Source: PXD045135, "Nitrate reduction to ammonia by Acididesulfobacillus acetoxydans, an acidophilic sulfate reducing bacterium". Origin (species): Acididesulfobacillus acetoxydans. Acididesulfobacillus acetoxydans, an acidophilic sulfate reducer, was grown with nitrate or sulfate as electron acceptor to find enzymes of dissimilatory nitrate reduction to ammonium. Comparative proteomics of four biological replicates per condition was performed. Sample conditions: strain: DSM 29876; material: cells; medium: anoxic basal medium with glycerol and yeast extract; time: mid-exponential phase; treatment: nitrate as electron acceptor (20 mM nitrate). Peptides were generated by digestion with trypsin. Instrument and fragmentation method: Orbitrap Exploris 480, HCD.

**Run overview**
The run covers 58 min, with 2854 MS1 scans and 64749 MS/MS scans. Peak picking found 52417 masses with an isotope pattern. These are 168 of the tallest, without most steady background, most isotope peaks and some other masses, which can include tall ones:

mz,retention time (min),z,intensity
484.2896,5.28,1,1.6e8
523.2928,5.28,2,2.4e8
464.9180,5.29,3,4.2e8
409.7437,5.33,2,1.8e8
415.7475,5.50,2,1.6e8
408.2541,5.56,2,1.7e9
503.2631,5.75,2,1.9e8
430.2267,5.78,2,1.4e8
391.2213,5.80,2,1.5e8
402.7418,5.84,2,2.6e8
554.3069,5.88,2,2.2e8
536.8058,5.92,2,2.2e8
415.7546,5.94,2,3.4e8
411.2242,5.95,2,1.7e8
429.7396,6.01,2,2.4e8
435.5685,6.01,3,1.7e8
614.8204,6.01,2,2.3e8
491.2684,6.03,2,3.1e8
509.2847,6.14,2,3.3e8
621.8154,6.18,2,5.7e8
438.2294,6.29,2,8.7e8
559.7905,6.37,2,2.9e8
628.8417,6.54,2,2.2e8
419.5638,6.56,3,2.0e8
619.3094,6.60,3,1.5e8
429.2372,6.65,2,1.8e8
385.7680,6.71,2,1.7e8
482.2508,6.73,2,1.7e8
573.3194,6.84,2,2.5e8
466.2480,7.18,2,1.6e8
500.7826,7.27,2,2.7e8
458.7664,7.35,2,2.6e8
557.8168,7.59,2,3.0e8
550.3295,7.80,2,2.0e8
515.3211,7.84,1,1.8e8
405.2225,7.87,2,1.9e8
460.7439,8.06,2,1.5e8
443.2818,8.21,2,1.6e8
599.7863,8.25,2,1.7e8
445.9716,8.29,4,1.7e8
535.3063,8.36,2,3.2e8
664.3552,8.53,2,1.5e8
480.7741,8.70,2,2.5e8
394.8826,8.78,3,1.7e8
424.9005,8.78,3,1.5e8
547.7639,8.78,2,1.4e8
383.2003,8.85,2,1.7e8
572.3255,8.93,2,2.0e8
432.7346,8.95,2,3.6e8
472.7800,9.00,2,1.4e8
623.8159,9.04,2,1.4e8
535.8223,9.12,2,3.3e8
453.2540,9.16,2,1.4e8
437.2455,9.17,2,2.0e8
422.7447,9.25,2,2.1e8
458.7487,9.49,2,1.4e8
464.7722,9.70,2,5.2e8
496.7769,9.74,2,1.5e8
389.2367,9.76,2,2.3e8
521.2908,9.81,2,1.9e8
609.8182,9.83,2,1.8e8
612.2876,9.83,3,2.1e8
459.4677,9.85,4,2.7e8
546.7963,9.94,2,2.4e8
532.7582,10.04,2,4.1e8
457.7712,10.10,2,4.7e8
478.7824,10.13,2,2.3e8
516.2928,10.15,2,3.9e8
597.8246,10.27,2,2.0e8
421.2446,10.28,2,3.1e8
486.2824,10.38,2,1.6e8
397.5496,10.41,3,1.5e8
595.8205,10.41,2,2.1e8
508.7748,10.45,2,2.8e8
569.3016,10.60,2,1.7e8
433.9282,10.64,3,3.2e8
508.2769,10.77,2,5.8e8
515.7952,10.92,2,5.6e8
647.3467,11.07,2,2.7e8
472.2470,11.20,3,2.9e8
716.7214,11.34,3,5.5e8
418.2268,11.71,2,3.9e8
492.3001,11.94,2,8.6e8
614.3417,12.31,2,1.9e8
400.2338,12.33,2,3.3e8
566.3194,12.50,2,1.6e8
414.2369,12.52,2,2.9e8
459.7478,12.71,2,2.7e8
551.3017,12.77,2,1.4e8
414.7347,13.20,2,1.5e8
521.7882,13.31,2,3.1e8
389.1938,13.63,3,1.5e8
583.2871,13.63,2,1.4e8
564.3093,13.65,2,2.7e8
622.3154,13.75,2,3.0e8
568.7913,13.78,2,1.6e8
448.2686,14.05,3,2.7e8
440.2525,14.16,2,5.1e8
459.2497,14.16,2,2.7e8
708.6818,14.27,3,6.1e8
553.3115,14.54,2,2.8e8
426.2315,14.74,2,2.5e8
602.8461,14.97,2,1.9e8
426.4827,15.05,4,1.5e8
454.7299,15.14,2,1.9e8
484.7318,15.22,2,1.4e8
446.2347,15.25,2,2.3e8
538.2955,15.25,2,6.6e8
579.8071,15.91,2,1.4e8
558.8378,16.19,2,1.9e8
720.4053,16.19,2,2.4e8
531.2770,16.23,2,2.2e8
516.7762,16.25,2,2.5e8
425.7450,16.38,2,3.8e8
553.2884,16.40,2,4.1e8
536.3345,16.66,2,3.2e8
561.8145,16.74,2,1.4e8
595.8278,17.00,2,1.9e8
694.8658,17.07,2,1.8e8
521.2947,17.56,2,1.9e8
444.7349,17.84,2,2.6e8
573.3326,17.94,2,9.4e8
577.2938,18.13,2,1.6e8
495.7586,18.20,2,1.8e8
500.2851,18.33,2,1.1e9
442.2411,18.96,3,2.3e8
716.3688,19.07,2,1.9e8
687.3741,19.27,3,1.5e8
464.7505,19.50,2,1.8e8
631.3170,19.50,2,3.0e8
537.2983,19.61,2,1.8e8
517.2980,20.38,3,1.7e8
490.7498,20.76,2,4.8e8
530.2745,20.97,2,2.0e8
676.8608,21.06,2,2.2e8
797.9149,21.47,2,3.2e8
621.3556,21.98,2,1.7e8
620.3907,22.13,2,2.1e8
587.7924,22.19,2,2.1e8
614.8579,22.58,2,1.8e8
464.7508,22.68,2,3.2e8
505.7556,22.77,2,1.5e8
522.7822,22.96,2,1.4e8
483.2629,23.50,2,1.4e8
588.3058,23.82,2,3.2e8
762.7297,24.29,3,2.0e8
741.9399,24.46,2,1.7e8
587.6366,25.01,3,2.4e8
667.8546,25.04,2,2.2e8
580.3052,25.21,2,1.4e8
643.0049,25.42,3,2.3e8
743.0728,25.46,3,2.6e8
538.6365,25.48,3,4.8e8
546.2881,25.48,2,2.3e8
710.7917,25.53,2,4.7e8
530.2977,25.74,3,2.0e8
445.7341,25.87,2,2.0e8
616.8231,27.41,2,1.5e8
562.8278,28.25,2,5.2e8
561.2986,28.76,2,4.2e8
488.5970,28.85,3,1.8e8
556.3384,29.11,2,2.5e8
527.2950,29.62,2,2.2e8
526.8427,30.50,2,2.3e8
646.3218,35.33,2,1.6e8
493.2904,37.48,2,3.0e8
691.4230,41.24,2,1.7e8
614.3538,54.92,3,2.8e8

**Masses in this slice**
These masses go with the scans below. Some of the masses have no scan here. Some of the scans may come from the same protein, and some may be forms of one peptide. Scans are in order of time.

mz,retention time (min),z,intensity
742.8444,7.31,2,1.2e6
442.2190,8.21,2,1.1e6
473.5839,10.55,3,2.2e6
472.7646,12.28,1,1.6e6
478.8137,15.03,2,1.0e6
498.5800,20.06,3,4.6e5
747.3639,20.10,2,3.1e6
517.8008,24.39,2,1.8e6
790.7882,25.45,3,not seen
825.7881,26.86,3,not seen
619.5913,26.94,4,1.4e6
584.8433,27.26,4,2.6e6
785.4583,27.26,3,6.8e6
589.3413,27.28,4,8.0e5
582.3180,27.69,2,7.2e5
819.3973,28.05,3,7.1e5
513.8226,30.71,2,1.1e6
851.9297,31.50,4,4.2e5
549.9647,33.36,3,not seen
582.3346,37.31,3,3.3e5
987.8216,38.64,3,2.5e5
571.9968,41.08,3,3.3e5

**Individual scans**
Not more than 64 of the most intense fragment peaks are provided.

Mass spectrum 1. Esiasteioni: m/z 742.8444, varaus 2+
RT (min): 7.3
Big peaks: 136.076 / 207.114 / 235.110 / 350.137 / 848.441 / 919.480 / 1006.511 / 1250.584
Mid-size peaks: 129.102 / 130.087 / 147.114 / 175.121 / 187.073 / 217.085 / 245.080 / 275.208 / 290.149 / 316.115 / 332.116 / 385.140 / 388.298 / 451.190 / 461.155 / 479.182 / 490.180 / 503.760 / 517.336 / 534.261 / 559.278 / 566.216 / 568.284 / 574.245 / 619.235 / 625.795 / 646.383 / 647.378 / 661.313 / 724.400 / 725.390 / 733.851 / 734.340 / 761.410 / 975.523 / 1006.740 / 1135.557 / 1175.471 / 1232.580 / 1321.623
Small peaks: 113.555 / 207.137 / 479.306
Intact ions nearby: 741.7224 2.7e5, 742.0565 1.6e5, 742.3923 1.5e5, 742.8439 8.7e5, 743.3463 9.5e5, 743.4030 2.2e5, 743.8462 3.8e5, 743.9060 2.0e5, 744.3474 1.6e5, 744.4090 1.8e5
Interpretation: YADESASDEEIKK
Certainty: 0.99
From: ABC transporter (DEACI_0863, A0A8S0WWD9)
Peak annotations: y1 (147.114) | y2 (275.208) | y3 (388.298) | y4 (517.336) | y5 (646.383) | y6 (761.410) | y7 (848.441) | y8 (919.480) | y9 (1006.511) | y9 2+ (503.760) | y10 (1135.557) | y10 2+ (568.284) | y11 (1250.584) | y11 2+ (625.795) | y12 (1321.623) | y12 2+ (661.313) | b2 (235.110) | b3 (350.137) | b4 (479.182) | b5 (566.216) | y1-H2O (129.102) | y1-NH3 (130.087) | y10-H2O 2+ (559.278) | y11-H2O (1232.580) | b6-H2O (619.235) | a2 (207.114) | precursor-NH3 2+ (734.340) | int AD (187.073) | int ES (217.085) | int DE (245.080) | int ADE (316.115) | int SDEE (461.155) | immonium Y (136.076)

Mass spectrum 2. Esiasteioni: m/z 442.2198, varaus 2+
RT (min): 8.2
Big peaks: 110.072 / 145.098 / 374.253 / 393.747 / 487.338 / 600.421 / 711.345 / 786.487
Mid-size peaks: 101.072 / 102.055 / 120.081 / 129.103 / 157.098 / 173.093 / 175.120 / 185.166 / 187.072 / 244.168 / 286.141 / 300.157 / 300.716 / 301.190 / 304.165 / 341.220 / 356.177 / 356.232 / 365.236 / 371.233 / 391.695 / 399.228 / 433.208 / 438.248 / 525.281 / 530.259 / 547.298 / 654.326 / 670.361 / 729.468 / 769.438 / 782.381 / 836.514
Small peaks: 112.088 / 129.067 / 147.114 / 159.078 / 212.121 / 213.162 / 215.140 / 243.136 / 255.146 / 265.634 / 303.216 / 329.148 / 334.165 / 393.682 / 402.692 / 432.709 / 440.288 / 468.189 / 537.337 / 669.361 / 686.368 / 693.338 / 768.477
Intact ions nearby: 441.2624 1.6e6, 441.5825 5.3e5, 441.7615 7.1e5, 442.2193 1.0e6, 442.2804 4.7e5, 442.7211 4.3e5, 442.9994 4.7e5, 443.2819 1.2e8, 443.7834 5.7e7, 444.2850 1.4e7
Interpretation: TAGESHGPK
Certainty: 0.99
From: Chorismate synthase (aroC, A0A8S0XXA5)
Peak annotations: y1 (147.114) | y2 (244.168) | y3 (301.190) | y4 (438.248) | y5 (525.281) | y6 (654.326) | y7 (711.345) | y7 2+ (356.177) | y8 (782.381) | y8 2+ (391.695) | b2 (173.093) | y1-H2O (129.103) | y7-H2O (693.338) | a2 (145.098) | immonium E (102.055) | immonium H (110.072)

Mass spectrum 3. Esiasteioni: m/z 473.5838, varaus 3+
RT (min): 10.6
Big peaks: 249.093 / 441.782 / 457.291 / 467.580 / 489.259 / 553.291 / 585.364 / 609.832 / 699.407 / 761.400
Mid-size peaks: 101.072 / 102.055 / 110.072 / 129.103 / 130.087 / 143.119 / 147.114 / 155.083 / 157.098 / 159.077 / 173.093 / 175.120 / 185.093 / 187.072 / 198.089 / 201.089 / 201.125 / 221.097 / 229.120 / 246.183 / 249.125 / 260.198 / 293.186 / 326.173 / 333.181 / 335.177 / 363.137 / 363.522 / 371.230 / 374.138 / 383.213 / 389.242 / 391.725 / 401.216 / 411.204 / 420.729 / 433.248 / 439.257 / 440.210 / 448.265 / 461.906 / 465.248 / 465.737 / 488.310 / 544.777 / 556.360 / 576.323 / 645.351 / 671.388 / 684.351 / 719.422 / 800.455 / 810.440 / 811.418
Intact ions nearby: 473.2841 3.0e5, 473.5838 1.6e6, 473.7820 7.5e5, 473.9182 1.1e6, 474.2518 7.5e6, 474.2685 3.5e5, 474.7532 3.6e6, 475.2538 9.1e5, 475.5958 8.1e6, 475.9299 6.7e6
Interpretation: EALQHRPWPER
Certainty: 0.99
From: Demethylmenaquinone methyltransferase (menG, A0A8S0XWG5)
Peak annotations: y1 (175.120) | y3 (401.216) | y5 (684.351) | y6 2+ (420.729) | y7 2+ (489.259) | y8 2+ (553.291) | y9 2+ (609.832) | y10 2+ (645.351) | b2 (201.089) | y8-NH3 2+ (544.777) | a1 (102.055) | a2 (173.093) | precursor-H2O 3+ (467.580) | immonium Q (101.072) | immonium H (110.072)
Probable second peptide in the scan: M(+15.99)TNPVELK/2 at m/z 474.25, with y1 (147.114) | b2 (249.093) | y2 (260.198) | b3 (363.137) | y3 (389.242) | y4 (488.310) | y5 (585.364) | y6 (699.407) | y7 (800.455)

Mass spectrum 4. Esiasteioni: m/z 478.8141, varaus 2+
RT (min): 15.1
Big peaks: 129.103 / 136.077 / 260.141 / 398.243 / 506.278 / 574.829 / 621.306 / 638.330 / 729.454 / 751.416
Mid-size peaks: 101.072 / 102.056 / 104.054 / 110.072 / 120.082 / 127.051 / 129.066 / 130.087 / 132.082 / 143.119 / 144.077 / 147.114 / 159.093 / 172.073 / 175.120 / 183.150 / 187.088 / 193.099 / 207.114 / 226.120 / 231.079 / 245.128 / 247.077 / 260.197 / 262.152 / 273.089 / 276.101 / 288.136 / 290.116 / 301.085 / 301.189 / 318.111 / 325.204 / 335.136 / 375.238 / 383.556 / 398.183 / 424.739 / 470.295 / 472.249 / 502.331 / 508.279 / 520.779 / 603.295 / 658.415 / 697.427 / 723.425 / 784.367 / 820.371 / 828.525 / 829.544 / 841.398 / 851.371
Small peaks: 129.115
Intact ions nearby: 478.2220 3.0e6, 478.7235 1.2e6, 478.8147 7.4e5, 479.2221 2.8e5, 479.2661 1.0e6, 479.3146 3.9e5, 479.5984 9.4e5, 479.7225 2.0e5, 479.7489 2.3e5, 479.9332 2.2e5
Interpretation: KVAGVLELK
Certainty: 0.90
From: ABC transporter (DEACI_0863, A0A8S0WWD9)
Peak annotations: y1 (147.114) | y2 (260.197) | y6 (658.415) | y7 (729.454) | y8 (828.525) | b7 (697.427) | y1-H2O (129.103) | y1-NH3 (130.087) | precursor-NH3 2+ (470.295) | immonium E (102.056)
Probable second peptide in the scan: NGYDMISR/2 at m/z 478.22, with b2 (172.073) | y1 (175.120) | y2 (262.152) | b3 (335.136) | y3 (375.238) | y4 (506.278) | y5 (621.306) | y6 (784.367)

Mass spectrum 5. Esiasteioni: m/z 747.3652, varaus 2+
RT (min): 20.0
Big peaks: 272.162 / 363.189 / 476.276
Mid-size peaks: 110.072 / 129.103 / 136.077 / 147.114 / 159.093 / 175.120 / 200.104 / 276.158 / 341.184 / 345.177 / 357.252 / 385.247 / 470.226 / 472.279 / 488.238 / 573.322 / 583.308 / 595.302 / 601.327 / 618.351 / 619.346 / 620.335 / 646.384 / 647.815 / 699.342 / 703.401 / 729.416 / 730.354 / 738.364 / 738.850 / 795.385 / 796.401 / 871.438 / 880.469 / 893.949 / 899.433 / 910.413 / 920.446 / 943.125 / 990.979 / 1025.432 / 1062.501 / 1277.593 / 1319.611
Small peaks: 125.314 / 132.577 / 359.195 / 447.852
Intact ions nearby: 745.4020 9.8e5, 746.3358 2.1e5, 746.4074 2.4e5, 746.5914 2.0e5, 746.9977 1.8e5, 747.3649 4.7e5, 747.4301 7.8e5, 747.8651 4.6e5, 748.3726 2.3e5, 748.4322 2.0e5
Interpretation: AQLRDDAEYWAR
Certainty: 0.99
From: Chorismate synthase (aroC, A0A8S0XXA5)
Peak annotations: y1 (175.120) | y4 (595.302) | y6 (795.385) | y7 (910.413) | y8 (1025.432) | y10 2+ (647.815) | b2 (200.104) | b6 (699.342) | b8 (899.433) | b9 (1062.501) | b11 (1319.611) | y10-NH3 (1277.593) | a8 (871.438) | precursor-H2O 2+ (738.364) | precursor-NH3 2+ (738.850) | immonium Y (136.077) | immonium W (159.093)

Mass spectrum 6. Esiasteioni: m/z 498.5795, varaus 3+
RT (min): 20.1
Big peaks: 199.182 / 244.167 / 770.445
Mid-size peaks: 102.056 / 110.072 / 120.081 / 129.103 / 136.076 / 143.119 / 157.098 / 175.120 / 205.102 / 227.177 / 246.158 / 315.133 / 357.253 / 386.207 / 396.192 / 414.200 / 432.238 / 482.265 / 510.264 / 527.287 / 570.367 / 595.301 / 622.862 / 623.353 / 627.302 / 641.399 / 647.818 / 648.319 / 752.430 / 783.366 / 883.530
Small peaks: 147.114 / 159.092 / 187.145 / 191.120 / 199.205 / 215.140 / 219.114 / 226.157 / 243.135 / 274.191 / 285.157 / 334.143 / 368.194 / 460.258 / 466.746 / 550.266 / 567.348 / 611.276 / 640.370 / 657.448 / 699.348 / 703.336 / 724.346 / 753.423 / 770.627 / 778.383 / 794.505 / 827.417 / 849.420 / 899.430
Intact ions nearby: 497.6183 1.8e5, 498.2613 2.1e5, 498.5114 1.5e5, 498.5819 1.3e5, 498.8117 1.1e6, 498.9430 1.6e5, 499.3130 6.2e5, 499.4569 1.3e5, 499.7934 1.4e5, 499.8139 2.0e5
The same neutral mass as scan 5, at another charge and at about the same time. Recurring here: that scan's b6, b8, y1, y4 and y10 2+.
Interpretation: AQLRDDAEYWAR
Certainty: 0.90
From: Chorismate synthase (aroC, A0A8S0XXA5)
Peak annotations: y1 (175.120) | y2 (246.158) | y3 (432.238) | y4 (595.301) | y5 (724.346) | y10 2+ (647.818) | b6 (699.348) | b8 (899.430) | y11-NH3 2+ (703.336) | immonium E (102.056) | immonium Y (136.076) | immonium W (159.092) | y10 2+ iso1 (648.319)
Probable second peptide in the scan: LIEANVLPK/2 at m/z 498.81, with y1 (147.114) | b2 (227.177) | y2 (244.167) | y3 (357.253) | y5 (570.367) | b6 (640.370) | y6 (641.399) | y7 (770.445) | y8 (883.530)

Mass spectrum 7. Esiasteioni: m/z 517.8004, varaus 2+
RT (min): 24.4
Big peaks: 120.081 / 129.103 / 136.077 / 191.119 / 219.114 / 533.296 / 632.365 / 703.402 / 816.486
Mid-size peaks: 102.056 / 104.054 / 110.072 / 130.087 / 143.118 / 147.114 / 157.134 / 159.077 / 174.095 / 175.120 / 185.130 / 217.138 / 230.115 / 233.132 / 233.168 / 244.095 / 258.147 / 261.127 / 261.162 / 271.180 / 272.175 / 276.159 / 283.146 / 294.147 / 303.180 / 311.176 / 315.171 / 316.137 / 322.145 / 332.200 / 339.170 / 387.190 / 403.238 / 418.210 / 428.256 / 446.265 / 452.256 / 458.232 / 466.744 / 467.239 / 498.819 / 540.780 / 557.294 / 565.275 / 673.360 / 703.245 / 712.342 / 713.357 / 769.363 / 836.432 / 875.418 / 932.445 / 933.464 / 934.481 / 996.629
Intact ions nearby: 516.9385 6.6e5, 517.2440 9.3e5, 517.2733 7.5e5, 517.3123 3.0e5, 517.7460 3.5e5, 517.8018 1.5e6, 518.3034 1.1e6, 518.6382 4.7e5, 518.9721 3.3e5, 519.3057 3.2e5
Interpretation: AFLAVSGIEK
Certainty: 0.99
From: ABC transporter (DEACI_0863, A0A8S0WWD9)
Peak annotations: y1 (147.114) | y2 (276.159) | y4 (446.265) | y5 (533.296) | y6 (632.365) | y7 (703.402) | y8 (816.486) | b2 (219.114) | b3 (332.200) | b4 (403.238) | y1-H2O (129.103) | y1-NH3 (130.087) | y2-H2O (258.147) | y4-H2O (428.256) | a2 (191.119) | int LA-CO (157.134) | int LA (185.130) | int FL-CO (233.168) | int FL (261.162) | int SGIE (387.190) | immonium E (102.056) | immonium F (120.081)

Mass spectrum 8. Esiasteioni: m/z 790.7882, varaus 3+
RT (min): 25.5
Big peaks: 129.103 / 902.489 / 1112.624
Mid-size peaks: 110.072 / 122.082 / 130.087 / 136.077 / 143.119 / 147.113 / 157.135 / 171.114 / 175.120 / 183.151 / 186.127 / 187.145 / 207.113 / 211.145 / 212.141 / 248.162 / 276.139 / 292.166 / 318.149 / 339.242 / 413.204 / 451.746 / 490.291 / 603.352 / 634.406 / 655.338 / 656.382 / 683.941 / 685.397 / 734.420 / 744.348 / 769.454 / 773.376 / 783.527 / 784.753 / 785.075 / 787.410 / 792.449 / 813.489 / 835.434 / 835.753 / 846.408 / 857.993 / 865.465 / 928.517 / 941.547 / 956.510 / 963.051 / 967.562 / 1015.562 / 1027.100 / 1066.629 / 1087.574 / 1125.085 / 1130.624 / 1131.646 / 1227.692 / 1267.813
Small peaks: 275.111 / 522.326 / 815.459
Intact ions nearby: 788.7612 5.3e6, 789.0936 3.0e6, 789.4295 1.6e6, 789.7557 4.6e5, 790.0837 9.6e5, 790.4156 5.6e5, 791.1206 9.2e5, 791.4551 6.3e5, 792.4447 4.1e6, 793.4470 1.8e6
Interpretation: AVM(+15.99)KPIPTLYKPLPTVDLETK
Certainty: 0.99
From: Chorismate synthase (aroC, A0A8S0XXA5)
Peak annotations: y1 (147.113) | y2 (248.162) | y4 (490.291) | y8 (902.489) | y8 2+ (451.746) | y9 (1015.562) | y10 (1112.624) | y15 2+ (857.993) | y17 2+ (963.051) | y18 2+ (1027.100) | b2 (171.114) | b3 (318.149) | b6 (656.382) | b9 (967.562) | b10 (1130.624) | y1-H2O (129.103) | y1-NH3 (130.087) | y7-H2O (787.410) | b10-CH4SO (1066.629) | a2 (143.119) | precursor-CH4SO 3+ (769.454) | int PI-CO (183.151) | int PI (211.145) | int M(+15.99)K (276.139) | int YK (292.166) | int KPI (339.242) | int PTVD (413.204) | int PTLYK (603.352) | int PIPTLY (685.397) | immonium Y (136.077)

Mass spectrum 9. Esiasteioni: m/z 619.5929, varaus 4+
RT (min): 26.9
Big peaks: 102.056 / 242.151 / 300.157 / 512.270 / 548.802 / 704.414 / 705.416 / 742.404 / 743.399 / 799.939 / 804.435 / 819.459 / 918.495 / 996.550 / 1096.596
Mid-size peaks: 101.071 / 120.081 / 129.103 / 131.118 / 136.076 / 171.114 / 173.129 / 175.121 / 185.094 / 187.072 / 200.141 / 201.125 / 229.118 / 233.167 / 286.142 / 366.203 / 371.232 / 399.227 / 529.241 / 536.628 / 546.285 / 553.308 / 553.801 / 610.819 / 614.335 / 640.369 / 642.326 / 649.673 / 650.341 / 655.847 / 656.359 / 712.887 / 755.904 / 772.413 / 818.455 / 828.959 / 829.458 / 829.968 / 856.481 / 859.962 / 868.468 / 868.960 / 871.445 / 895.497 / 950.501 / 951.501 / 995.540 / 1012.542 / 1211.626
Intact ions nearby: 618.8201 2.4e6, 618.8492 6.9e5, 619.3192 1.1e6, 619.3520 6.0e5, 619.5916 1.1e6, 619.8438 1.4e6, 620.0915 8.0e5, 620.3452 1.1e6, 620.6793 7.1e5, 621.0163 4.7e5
Interpretation: IGEVLQVEPSIVDPKEPVHFSR
Certainty: 0.99
From: ABC transporter (DEACI_0863, A0A8S0WWD9)
Peak annotations: y1 (175.121) | y4 (546.285) | y6 (742.404) | y7 (871.445) | y9 (1096.596) | y9 2+ (548.802) | y9 3+ (366.203) | y10 (1211.626) | y11 2+ (655.847) | y13 2+ (755.904) | y14 2+ (804.435) | y14 3+ (536.628) | y15 2+ (868.960) | y16 2+ (918.495) | b2 (171.114) | b3 (300.157) | b4 (399.227) | b6 (640.369) | y15-H2O 2+ (859.962) | a4 (371.232) | int GEV (286.142) | immonium Q (101.071) | immonium E (102.056) | immonium F (120.081)

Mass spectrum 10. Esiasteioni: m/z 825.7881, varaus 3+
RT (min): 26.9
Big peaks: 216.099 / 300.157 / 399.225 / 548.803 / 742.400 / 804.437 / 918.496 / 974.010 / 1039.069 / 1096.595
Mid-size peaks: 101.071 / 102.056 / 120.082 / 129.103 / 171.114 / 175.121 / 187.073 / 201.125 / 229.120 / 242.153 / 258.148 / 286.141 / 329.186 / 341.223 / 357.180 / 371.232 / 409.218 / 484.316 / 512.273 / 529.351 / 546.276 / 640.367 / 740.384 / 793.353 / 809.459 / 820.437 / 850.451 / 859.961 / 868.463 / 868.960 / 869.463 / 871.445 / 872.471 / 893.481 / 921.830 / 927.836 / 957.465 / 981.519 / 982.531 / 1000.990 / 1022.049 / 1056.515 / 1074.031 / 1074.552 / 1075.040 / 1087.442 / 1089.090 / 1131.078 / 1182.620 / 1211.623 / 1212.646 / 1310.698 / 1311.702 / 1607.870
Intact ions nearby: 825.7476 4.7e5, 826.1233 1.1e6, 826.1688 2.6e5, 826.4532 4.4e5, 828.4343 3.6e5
The same neutral mass as scan 9, in a different charge state and at about the same time. Recurring here: scan 9's y6, y7, y9, y9 2+, y10, y14 2+, y15 2+ and y16 2+.
Interpretation: IGEVLQVEPSIVDPKEPVHFSR
Certainty: 0.99
From: ABC transporter (DEACI_0863, A0A8S0WWD9)
Peak annotations: y1 (175.121) | y3 (409.218) | y4 (546.276) | y6 (742.400) | y7 (871.445) | y9 (1096.595) | y9 2+ (548.803) | y10 (1211.623) | y11 (1310.698) | y14 (1607.870) | y14 2+ (804.437) | y15 2+ (868.960) | y16 2+ (918.496) | y17 2+ (982.531) | y18 2+ (1039.069) | b2 (171.114) | b3 (300.157) | b4 (399.225) | b6 (640.367) | b8 (868.463) | y8-H2O (981.519) | y15-H2O 2+ (859.961) | y17-NH3 2+ (974.010) | b8-H2O (850.451) | a4 (371.232) | int GE (187.073) | int SI (201.125) | int EV (229.120) | int LQ (242.153) | int KE (258.148) | int GEV (286.141) | int QVE (357.180) | int PSIVD (512.273) | immonium Q (101.071) | immonium E (102.056) | immonium F (120.082) | y15 2+ iso1 (869.463) | y11 iso1 (1311.702)

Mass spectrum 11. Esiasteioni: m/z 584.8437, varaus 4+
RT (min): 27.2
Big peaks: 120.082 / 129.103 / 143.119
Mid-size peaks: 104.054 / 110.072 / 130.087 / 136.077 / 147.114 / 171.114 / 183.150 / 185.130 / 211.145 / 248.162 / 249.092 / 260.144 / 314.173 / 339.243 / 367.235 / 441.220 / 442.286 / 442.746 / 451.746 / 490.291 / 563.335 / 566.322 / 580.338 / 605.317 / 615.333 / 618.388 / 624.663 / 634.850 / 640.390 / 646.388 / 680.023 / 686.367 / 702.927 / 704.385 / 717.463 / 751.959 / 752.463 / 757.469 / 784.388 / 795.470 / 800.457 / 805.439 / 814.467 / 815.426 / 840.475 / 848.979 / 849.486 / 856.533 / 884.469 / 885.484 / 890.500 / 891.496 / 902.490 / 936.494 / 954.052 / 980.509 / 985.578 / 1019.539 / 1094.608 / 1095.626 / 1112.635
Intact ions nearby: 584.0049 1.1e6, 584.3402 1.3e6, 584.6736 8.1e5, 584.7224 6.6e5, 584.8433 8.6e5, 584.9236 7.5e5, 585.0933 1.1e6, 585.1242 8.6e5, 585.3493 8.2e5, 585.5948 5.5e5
Interpretation: none found

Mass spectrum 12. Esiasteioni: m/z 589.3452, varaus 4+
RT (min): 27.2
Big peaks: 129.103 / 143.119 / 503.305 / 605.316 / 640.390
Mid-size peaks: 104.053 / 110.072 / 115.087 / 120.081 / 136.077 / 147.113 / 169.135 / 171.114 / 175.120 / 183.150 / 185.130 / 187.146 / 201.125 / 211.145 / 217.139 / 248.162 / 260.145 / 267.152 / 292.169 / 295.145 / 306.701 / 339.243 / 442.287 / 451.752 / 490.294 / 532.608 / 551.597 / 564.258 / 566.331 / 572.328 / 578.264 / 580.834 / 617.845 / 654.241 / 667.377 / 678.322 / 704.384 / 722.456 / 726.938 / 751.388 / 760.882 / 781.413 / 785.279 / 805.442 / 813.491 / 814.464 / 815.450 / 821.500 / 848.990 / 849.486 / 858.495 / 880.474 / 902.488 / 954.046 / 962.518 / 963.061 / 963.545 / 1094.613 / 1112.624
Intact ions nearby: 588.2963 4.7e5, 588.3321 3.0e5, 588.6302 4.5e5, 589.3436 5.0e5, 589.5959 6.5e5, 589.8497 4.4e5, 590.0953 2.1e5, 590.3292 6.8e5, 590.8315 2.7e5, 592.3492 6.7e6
Against scan 8, this peptide measures about 15.99 Da lighter. The peaks in common include that scan's b2, y1, y2, y4, y8, y8 2+, y10 and y17 2+. Moved by the same mass: scan 8's b6 to 640.390.
Interpretation: AVMKPIPTLYKPLPTVDLETK
Certainty: 0.99
From: Chorismate synthase (aroC, A0A8S0XXA5)
Peak annotations: y1 (147.113) | y2 (248.162) | y4 (490.294) | y5 (605.316) | y6 (704.384) | y7 (805.442) | y8 (902.488) | y8 2+ (451.752) | y10 (1112.624) | y15 3+ (572.328) | y17 2+ (963.061) | b2 (171.114) | b6 (640.390) | b13 2+ (726.938) | y1-H2O (129.103) | y10-H2O (1094.613) | y15-H2O 2+ (848.990) | y15-NH3 2+ (849.486) | y17-H2O 2+ (954.046) | a2 (143.119) | int PI-CO (183.150) | int TV (201.125) | int PI (211.145) | int MK (260.145) | int YK (292.169) | int KPI (339.243) | immonium M (104.053) | immonium Y (136.077)

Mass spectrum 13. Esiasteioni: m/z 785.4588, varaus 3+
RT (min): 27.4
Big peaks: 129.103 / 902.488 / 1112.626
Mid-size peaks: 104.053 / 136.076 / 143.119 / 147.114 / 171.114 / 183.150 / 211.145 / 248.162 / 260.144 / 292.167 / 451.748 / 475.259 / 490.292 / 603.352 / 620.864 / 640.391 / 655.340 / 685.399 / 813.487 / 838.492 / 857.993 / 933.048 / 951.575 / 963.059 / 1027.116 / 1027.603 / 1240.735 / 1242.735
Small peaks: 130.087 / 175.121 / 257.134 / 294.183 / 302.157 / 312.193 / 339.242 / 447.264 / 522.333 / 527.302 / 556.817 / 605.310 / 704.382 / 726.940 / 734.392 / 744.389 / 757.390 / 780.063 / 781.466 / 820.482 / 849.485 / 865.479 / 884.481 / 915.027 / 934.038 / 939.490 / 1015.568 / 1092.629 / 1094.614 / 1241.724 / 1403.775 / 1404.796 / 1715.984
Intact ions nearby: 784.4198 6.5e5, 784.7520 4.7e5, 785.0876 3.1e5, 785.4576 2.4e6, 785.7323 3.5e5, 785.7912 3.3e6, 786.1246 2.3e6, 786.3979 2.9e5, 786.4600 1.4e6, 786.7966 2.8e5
The same neutral mass as scan 12, at another charge and at about the same time. The peaks in common include scan 12's y1, y2, y4, y6, y8, y8 2+, y10 and y17 2+.
Interpretation: AVMKPIPTLYKPLPTVDLETK
Certainty: 0.99
From: Chorismate synthase (aroC, A0A8S0XXA5)
Peak annotations: y1 (147.114) | y2 (248.162) | y4 (490.292) | y6 (704.382) | y8 (902.488) | y8 2+ (451.748) | y9 (1015.568) | y10 (1112.626) | y10 2+ (556.817) | y11 (1240.735) | y11 2+ (620.864) | y12 (1403.775) | y15 2+ (857.993) | y17 2+ (963.059) | y18 2+ (1027.116) | y19 2+ (1092.629) | b2 (171.114) | b3 (302.157) | b5 (527.302) | b6 (640.391) | b8 (838.492) | b9 (951.575) | b11 (1242.735) | b13 2+ (726.940) | b17 2+ (933.048) | y1-H2O (129.103) | y1-NH3 (130.087) | y8-H2O (884.481) | y10-H2O (1094.614) | y15-NH3 2+ (849.485) | b8-H2O (820.482) | a2 (143.119) | int PI-CO (183.150) | int PI (211.145) | int MK (260.144) | int YK (292.167) | int IPT-H2O (294.183) | int IPT (312.193) | int KPI (339.242) | int PTLY (475.259) | int PIPTL (522.333) | int PTLYK (603.352) | int PIPTLY (685.399) | immonium M (104.053) | immonium Y (136.076)

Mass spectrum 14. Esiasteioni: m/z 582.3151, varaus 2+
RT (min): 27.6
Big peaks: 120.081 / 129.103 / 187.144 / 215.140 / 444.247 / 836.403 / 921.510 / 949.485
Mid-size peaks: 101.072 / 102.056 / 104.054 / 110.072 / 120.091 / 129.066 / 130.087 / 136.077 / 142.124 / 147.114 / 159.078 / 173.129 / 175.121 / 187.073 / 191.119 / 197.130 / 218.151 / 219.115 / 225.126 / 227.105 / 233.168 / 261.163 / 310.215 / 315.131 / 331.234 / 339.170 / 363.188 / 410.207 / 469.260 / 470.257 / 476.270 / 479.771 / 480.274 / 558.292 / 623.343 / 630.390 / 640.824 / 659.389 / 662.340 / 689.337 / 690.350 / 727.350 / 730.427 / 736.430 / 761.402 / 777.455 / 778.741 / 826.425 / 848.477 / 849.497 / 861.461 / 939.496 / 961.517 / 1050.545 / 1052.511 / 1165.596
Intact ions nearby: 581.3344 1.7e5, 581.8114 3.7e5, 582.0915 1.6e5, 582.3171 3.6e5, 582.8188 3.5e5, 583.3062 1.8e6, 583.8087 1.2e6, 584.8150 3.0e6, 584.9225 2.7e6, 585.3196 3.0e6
Interpretation: LTLFMNPAEK
Certainty: 0.99
From: ABC transporter (DEACI_0863, A0A8S0WWD9)
Peak annotations: y1 (147.114) | y4 (444.247) | y5 (558.292) | y6 (689.337) | y7 (836.403) | y8 (949.485) | y9 (1050.545) | b2 (215.140) | y1-H2O (129.103) | y1-NH3 (130.087) | b2-H2O (197.130) | b3-H2O (310.215) | a2 (187.144) | immonium E (102.056) | immonium M (104.054) | immonium F (120.081)

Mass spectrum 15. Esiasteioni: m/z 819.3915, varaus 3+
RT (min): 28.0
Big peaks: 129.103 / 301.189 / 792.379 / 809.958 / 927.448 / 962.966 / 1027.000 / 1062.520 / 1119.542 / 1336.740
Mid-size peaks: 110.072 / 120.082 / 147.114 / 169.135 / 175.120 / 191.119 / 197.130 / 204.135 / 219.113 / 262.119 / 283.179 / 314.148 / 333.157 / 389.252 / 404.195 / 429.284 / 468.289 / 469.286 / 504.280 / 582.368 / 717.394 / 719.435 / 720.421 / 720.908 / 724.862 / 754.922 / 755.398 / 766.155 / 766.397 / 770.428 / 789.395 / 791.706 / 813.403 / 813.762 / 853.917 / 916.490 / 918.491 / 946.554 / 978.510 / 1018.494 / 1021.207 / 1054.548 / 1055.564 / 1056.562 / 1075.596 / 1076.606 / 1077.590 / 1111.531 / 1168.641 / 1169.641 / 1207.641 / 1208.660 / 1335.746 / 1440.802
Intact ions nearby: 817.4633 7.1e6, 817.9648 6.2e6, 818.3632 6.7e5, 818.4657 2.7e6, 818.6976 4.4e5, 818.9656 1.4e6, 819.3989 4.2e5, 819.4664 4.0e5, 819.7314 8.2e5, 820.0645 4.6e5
Interpretation: AFNAQAFEENRFDQANVDLTR
Certainty: 0.90
From: ABC transporter (DEACI_0863, A0A8S0WWD9)
Peak annotations: y1 (175.120) | y3 (389.252) | y4 (504.280) | y6 (717.394) | y8 (916.490) | y12 2+ (724.862) | y13 2+ (789.395) | y14 2+ (853.917) | y15 2+ (927.448) | y16 2+ (962.966) | y17 2+ (1027.000) | y18 2+ (1062.520) | y19 2+ (1119.542) | b2 (219.113) | b3 (333.157) | b4 (404.195) | y7-H2O (770.428) | y17-NH3 2+ (1018.494) | a2 (191.119) | precursor-H2O 3+ (813.403) | int NAQ (314.148) | immonium F (120.082)

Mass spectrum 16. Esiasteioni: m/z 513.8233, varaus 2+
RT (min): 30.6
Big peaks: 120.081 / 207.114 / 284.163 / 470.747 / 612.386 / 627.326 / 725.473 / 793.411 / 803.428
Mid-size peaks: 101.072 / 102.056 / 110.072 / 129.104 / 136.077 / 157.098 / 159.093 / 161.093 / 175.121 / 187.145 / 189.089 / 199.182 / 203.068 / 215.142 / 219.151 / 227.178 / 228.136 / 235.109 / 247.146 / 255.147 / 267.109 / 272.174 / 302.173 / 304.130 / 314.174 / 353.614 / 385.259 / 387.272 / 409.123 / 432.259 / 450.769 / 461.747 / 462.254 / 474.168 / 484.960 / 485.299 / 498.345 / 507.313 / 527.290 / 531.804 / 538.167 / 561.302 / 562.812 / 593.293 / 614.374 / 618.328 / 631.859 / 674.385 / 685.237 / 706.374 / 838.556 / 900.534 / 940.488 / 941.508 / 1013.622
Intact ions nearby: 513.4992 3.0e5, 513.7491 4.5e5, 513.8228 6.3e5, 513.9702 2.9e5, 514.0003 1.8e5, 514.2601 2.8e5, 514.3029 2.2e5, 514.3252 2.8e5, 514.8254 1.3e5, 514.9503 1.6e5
Interpretation: STLINLIPR
Certainty: 0.99
From: ABC transporter (DEACI_0863, A0A8S0WWD9)
Peak annotations: y1 (175.121) | y2 (272.174) | y3 (385.259) | y4 (498.345) | y5 (612.386) | y6 (725.473) | y7 (838.556) | b2 (189.089) | b3 (302.173) | y2-NH3 (255.147) | b3-H2O (284.163) | a2 (161.093)
Probable second peptide in the scan: M(+15.99)NM(+15.99)EFIEAIHELEKER/4 at m/z 513.50, with b3 (409.123) | y3 (432.259) | b4 (538.167) | y4 (561.302) | y5 (674.385) | b5 (685.237) | y6 (803.428) | y7 (940.488)

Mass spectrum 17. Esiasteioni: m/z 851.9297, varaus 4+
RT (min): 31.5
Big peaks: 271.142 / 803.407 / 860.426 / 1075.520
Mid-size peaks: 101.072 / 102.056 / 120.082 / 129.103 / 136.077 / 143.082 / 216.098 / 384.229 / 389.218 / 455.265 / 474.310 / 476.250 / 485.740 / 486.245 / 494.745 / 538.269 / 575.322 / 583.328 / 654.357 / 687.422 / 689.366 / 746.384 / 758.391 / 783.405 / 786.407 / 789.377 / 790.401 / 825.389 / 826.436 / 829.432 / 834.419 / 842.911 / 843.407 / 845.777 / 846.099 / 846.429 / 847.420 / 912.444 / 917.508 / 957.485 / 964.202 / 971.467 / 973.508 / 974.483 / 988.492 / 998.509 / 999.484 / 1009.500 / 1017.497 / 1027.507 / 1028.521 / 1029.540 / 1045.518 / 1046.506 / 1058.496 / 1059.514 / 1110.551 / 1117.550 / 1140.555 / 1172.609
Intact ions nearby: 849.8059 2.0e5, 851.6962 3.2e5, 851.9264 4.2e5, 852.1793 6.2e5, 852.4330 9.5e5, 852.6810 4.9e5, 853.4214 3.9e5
Interpretation: AAQIAQAEEFIAQKPEGFASEISQGGGNVSGGQK
Certainty: 0.99
From: ABC transporter (DEACI_0863, A0A8S0WWD9)
Peak annotations: y4 (389.218) | y5 (476.250) | y6 (575.322) | y7 (689.366) | y8 (746.384) | y9 (803.407) | y10 (860.426) | y11 (988.492) | y11 2+ (494.745) | y12 (1075.520) | y12 2+ (538.269) | y21 2+ (1017.497) | y31 3+ (1045.518) | b2 (143.082) | b3 (271.142) | b4 (384.229) | b5 (455.265) | b6 (583.328) | b7 (654.357) | b8 (783.405) | b9 (912.444) | b10 (1059.514) | b11 (1172.609) | y1-H2O (129.103) | y10-NH3 (843.407) | y11-NH3 (971.467) | y11-H2O 2+ (485.740) | y12-NH3 (1058.496) | b15-NH3 2+ (790.401) | precursor-H2O 4+ (847.420) | int SQ (216.098) | immonium Q (101.072) | immonium E (102.056) | immonium F (120.082) | y11-H2O 2+ iso1 (486.245)

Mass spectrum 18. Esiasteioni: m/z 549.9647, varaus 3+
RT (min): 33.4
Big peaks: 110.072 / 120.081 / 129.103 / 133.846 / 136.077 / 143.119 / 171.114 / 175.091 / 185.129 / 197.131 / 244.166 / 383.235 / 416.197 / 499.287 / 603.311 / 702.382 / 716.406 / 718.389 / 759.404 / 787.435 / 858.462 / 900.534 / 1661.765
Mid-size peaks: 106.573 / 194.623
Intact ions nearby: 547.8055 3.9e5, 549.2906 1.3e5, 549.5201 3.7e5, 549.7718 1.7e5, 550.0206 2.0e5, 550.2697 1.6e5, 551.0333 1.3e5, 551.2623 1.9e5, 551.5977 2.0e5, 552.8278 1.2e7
Interpretation: KKDM(+15.99)IISGGVN(-17.03)VYPK
Certainty: 0.40
From: AMP-dependent synthetase/ligase (DEACI_0559, A0A8S0W3A0), if the peptide is right
Peak annotations: y2 (244.166) | y5 (603.311) | y6 (702.382) | y7 (759.404) | b2 2+ (129.103) | immonium Y (136.077)

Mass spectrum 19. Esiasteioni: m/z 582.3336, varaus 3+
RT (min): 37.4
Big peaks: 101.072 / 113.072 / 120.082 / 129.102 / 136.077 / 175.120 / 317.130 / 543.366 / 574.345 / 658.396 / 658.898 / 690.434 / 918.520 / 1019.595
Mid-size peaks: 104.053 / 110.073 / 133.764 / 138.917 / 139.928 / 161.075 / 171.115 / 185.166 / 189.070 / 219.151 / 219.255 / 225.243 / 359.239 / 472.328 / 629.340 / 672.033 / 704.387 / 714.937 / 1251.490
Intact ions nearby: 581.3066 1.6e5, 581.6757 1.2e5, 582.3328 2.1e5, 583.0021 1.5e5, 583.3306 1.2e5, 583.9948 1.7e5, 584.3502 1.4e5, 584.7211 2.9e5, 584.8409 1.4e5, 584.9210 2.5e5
Interpretation: GMQIPAKTDLFALLAR
Certainty: 0.99
From: ABC transporter (DEACI_0863, A0A8S0WWD9)
Peak annotations: y1 (175.120) | y3 (359.239) | y4 (472.328) | y5 (543.366) | y6 (690.434) | y9 (1019.595) | y10 2+ (574.345) | y12 2+ (658.396) | y13 2+ (714.937) | b2 (189.070) | b3 (317.130) | a2 (161.075) | immonium Q (101.072) | immonium M (104.053) | immonium F (120.082) | y12 2+ iso1 (658.898)

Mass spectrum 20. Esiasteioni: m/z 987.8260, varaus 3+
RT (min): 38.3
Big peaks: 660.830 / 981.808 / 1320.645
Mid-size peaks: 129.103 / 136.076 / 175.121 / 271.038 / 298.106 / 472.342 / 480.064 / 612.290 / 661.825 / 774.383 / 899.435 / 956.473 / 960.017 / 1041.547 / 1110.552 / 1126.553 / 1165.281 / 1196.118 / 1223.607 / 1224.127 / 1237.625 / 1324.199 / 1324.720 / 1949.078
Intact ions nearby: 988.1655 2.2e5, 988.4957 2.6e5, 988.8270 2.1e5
Interpretation: EGESLGGIMEVQALNLPPGLGSHAQWDR
Certainty: 0.60
From: Chorismate synthase (aroC, A0A8S0XXA5), if the peptide is right
Peak annotations: y1 (175.121) | y7 (899.435) | y10 (1126.553) | y11 (1223.607) | y11 2+ (612.290) | y12 (1320.645) | y12 2+ (660.830) | y14 2+ (774.383) | b3-H2O (298.106) | precursor-H2O 3+ (981.808)

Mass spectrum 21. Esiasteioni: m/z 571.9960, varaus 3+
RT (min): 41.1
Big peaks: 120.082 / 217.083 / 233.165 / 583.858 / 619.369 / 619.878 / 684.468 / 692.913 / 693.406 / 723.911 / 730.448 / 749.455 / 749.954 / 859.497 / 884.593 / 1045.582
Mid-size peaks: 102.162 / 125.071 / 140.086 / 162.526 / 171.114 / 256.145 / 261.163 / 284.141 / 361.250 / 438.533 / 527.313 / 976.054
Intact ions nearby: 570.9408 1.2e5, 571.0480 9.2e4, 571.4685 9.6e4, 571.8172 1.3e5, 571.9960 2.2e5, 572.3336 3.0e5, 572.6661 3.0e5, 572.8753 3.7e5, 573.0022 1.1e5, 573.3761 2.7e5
Interpretation: TDLFALLARLPEAQR
Certainty: 0.90
From: ABC transporter (DEACI_0863, A0A8S0WWD9)
Peak annotations: y9 2+ (527.313) | y10 2+ (583.858) | y11 2+ (619.369) | y12 2+ (692.913) | y13 2+ (749.455) | b2 (217.083) | immonium F (120.082) | y13 2+ iso1 (749.954)

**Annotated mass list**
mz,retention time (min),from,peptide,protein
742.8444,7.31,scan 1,YADESASDEEIKK,ABC transporter (A0A8S0WWD9)
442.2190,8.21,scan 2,TAGESHGPK,aroC
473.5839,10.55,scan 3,EALQHRPWPER,menG
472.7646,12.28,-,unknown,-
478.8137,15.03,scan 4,KVAGVLELK,ABC transporter (A0A8S0WWD9)
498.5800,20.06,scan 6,AQLRDDAEYWAR,aroC
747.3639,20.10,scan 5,AQLRDDAEYWAR,aroC
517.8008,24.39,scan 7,AFLAVSGIEK,ABC transporter (A0A8S0WWD9)
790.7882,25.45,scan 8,AVM(+15.99)KPIPTLYKPLPTVDLETK,aroC
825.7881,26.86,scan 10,IGEVLQVEPSIVDPKEPVHFSR,ABC transporter (A0A8S0WWD9)
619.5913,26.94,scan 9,IGEVLQVEPSIVDPKEPVHFSR,ABC transporter (A0A8S0WWD9)
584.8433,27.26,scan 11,unknown,-
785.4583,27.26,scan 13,AVMKPIPTLYKPLPTVDLETK,aroC
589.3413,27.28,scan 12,AVMKPIPTLYKPLPTVDLETK,aroC
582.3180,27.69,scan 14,LTLFMNPAEK,ABC transporter (A0A8S0WWD9)
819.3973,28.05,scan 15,AFNAQAFEENRFDQANVDLTR,ABC transporter (A0A8S0WWD9)
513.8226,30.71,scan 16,STLINLIPR,ABC transporter (A0A8S0WWD9)
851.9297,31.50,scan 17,AAQIAQAEEFIAQKPEGFASEISQGGGNVSGGQK,ABC transporter (A0A8S0WWD9)
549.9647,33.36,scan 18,KKDM(+15.99)IISGGVN(-17.03)VYPK (only a guess),"AMP-dependent synthetase/ligase (A0A8S0W3A0), if the peptide is right"
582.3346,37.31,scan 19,GMQIPAKTDLFALLAR,ABC transporter (A0A8S0WWD9)
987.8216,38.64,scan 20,EGESLGGIMEVQALNLPPGLGSHAQWDR (uncertain),"aroC, if the peptide is right"
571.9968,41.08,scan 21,TDLFALLARLPEAQR,ABC transporter (A0A8S0WWD9)

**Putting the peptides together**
- Scans 1, 4, 7, 9, 10, 14, 15, 16, 17, 19 and 21: 10 peptides of ABC transporter (DEACI_0863, A0A8S0WWD9). These scans cover residues 65-74, 127-136, 150-171, 372-392, 471-501, 539-547 and 595-641 of its 741 residues.
- Scans 2, 5, 6, 8, 12 and 13: 3 peptides of Chorismate synthase (aroC, A0A8S0XXA5). These scans cover residues 5-13, 166-177 and 302-322 of its 382 residues. Scan 20 may belong here too.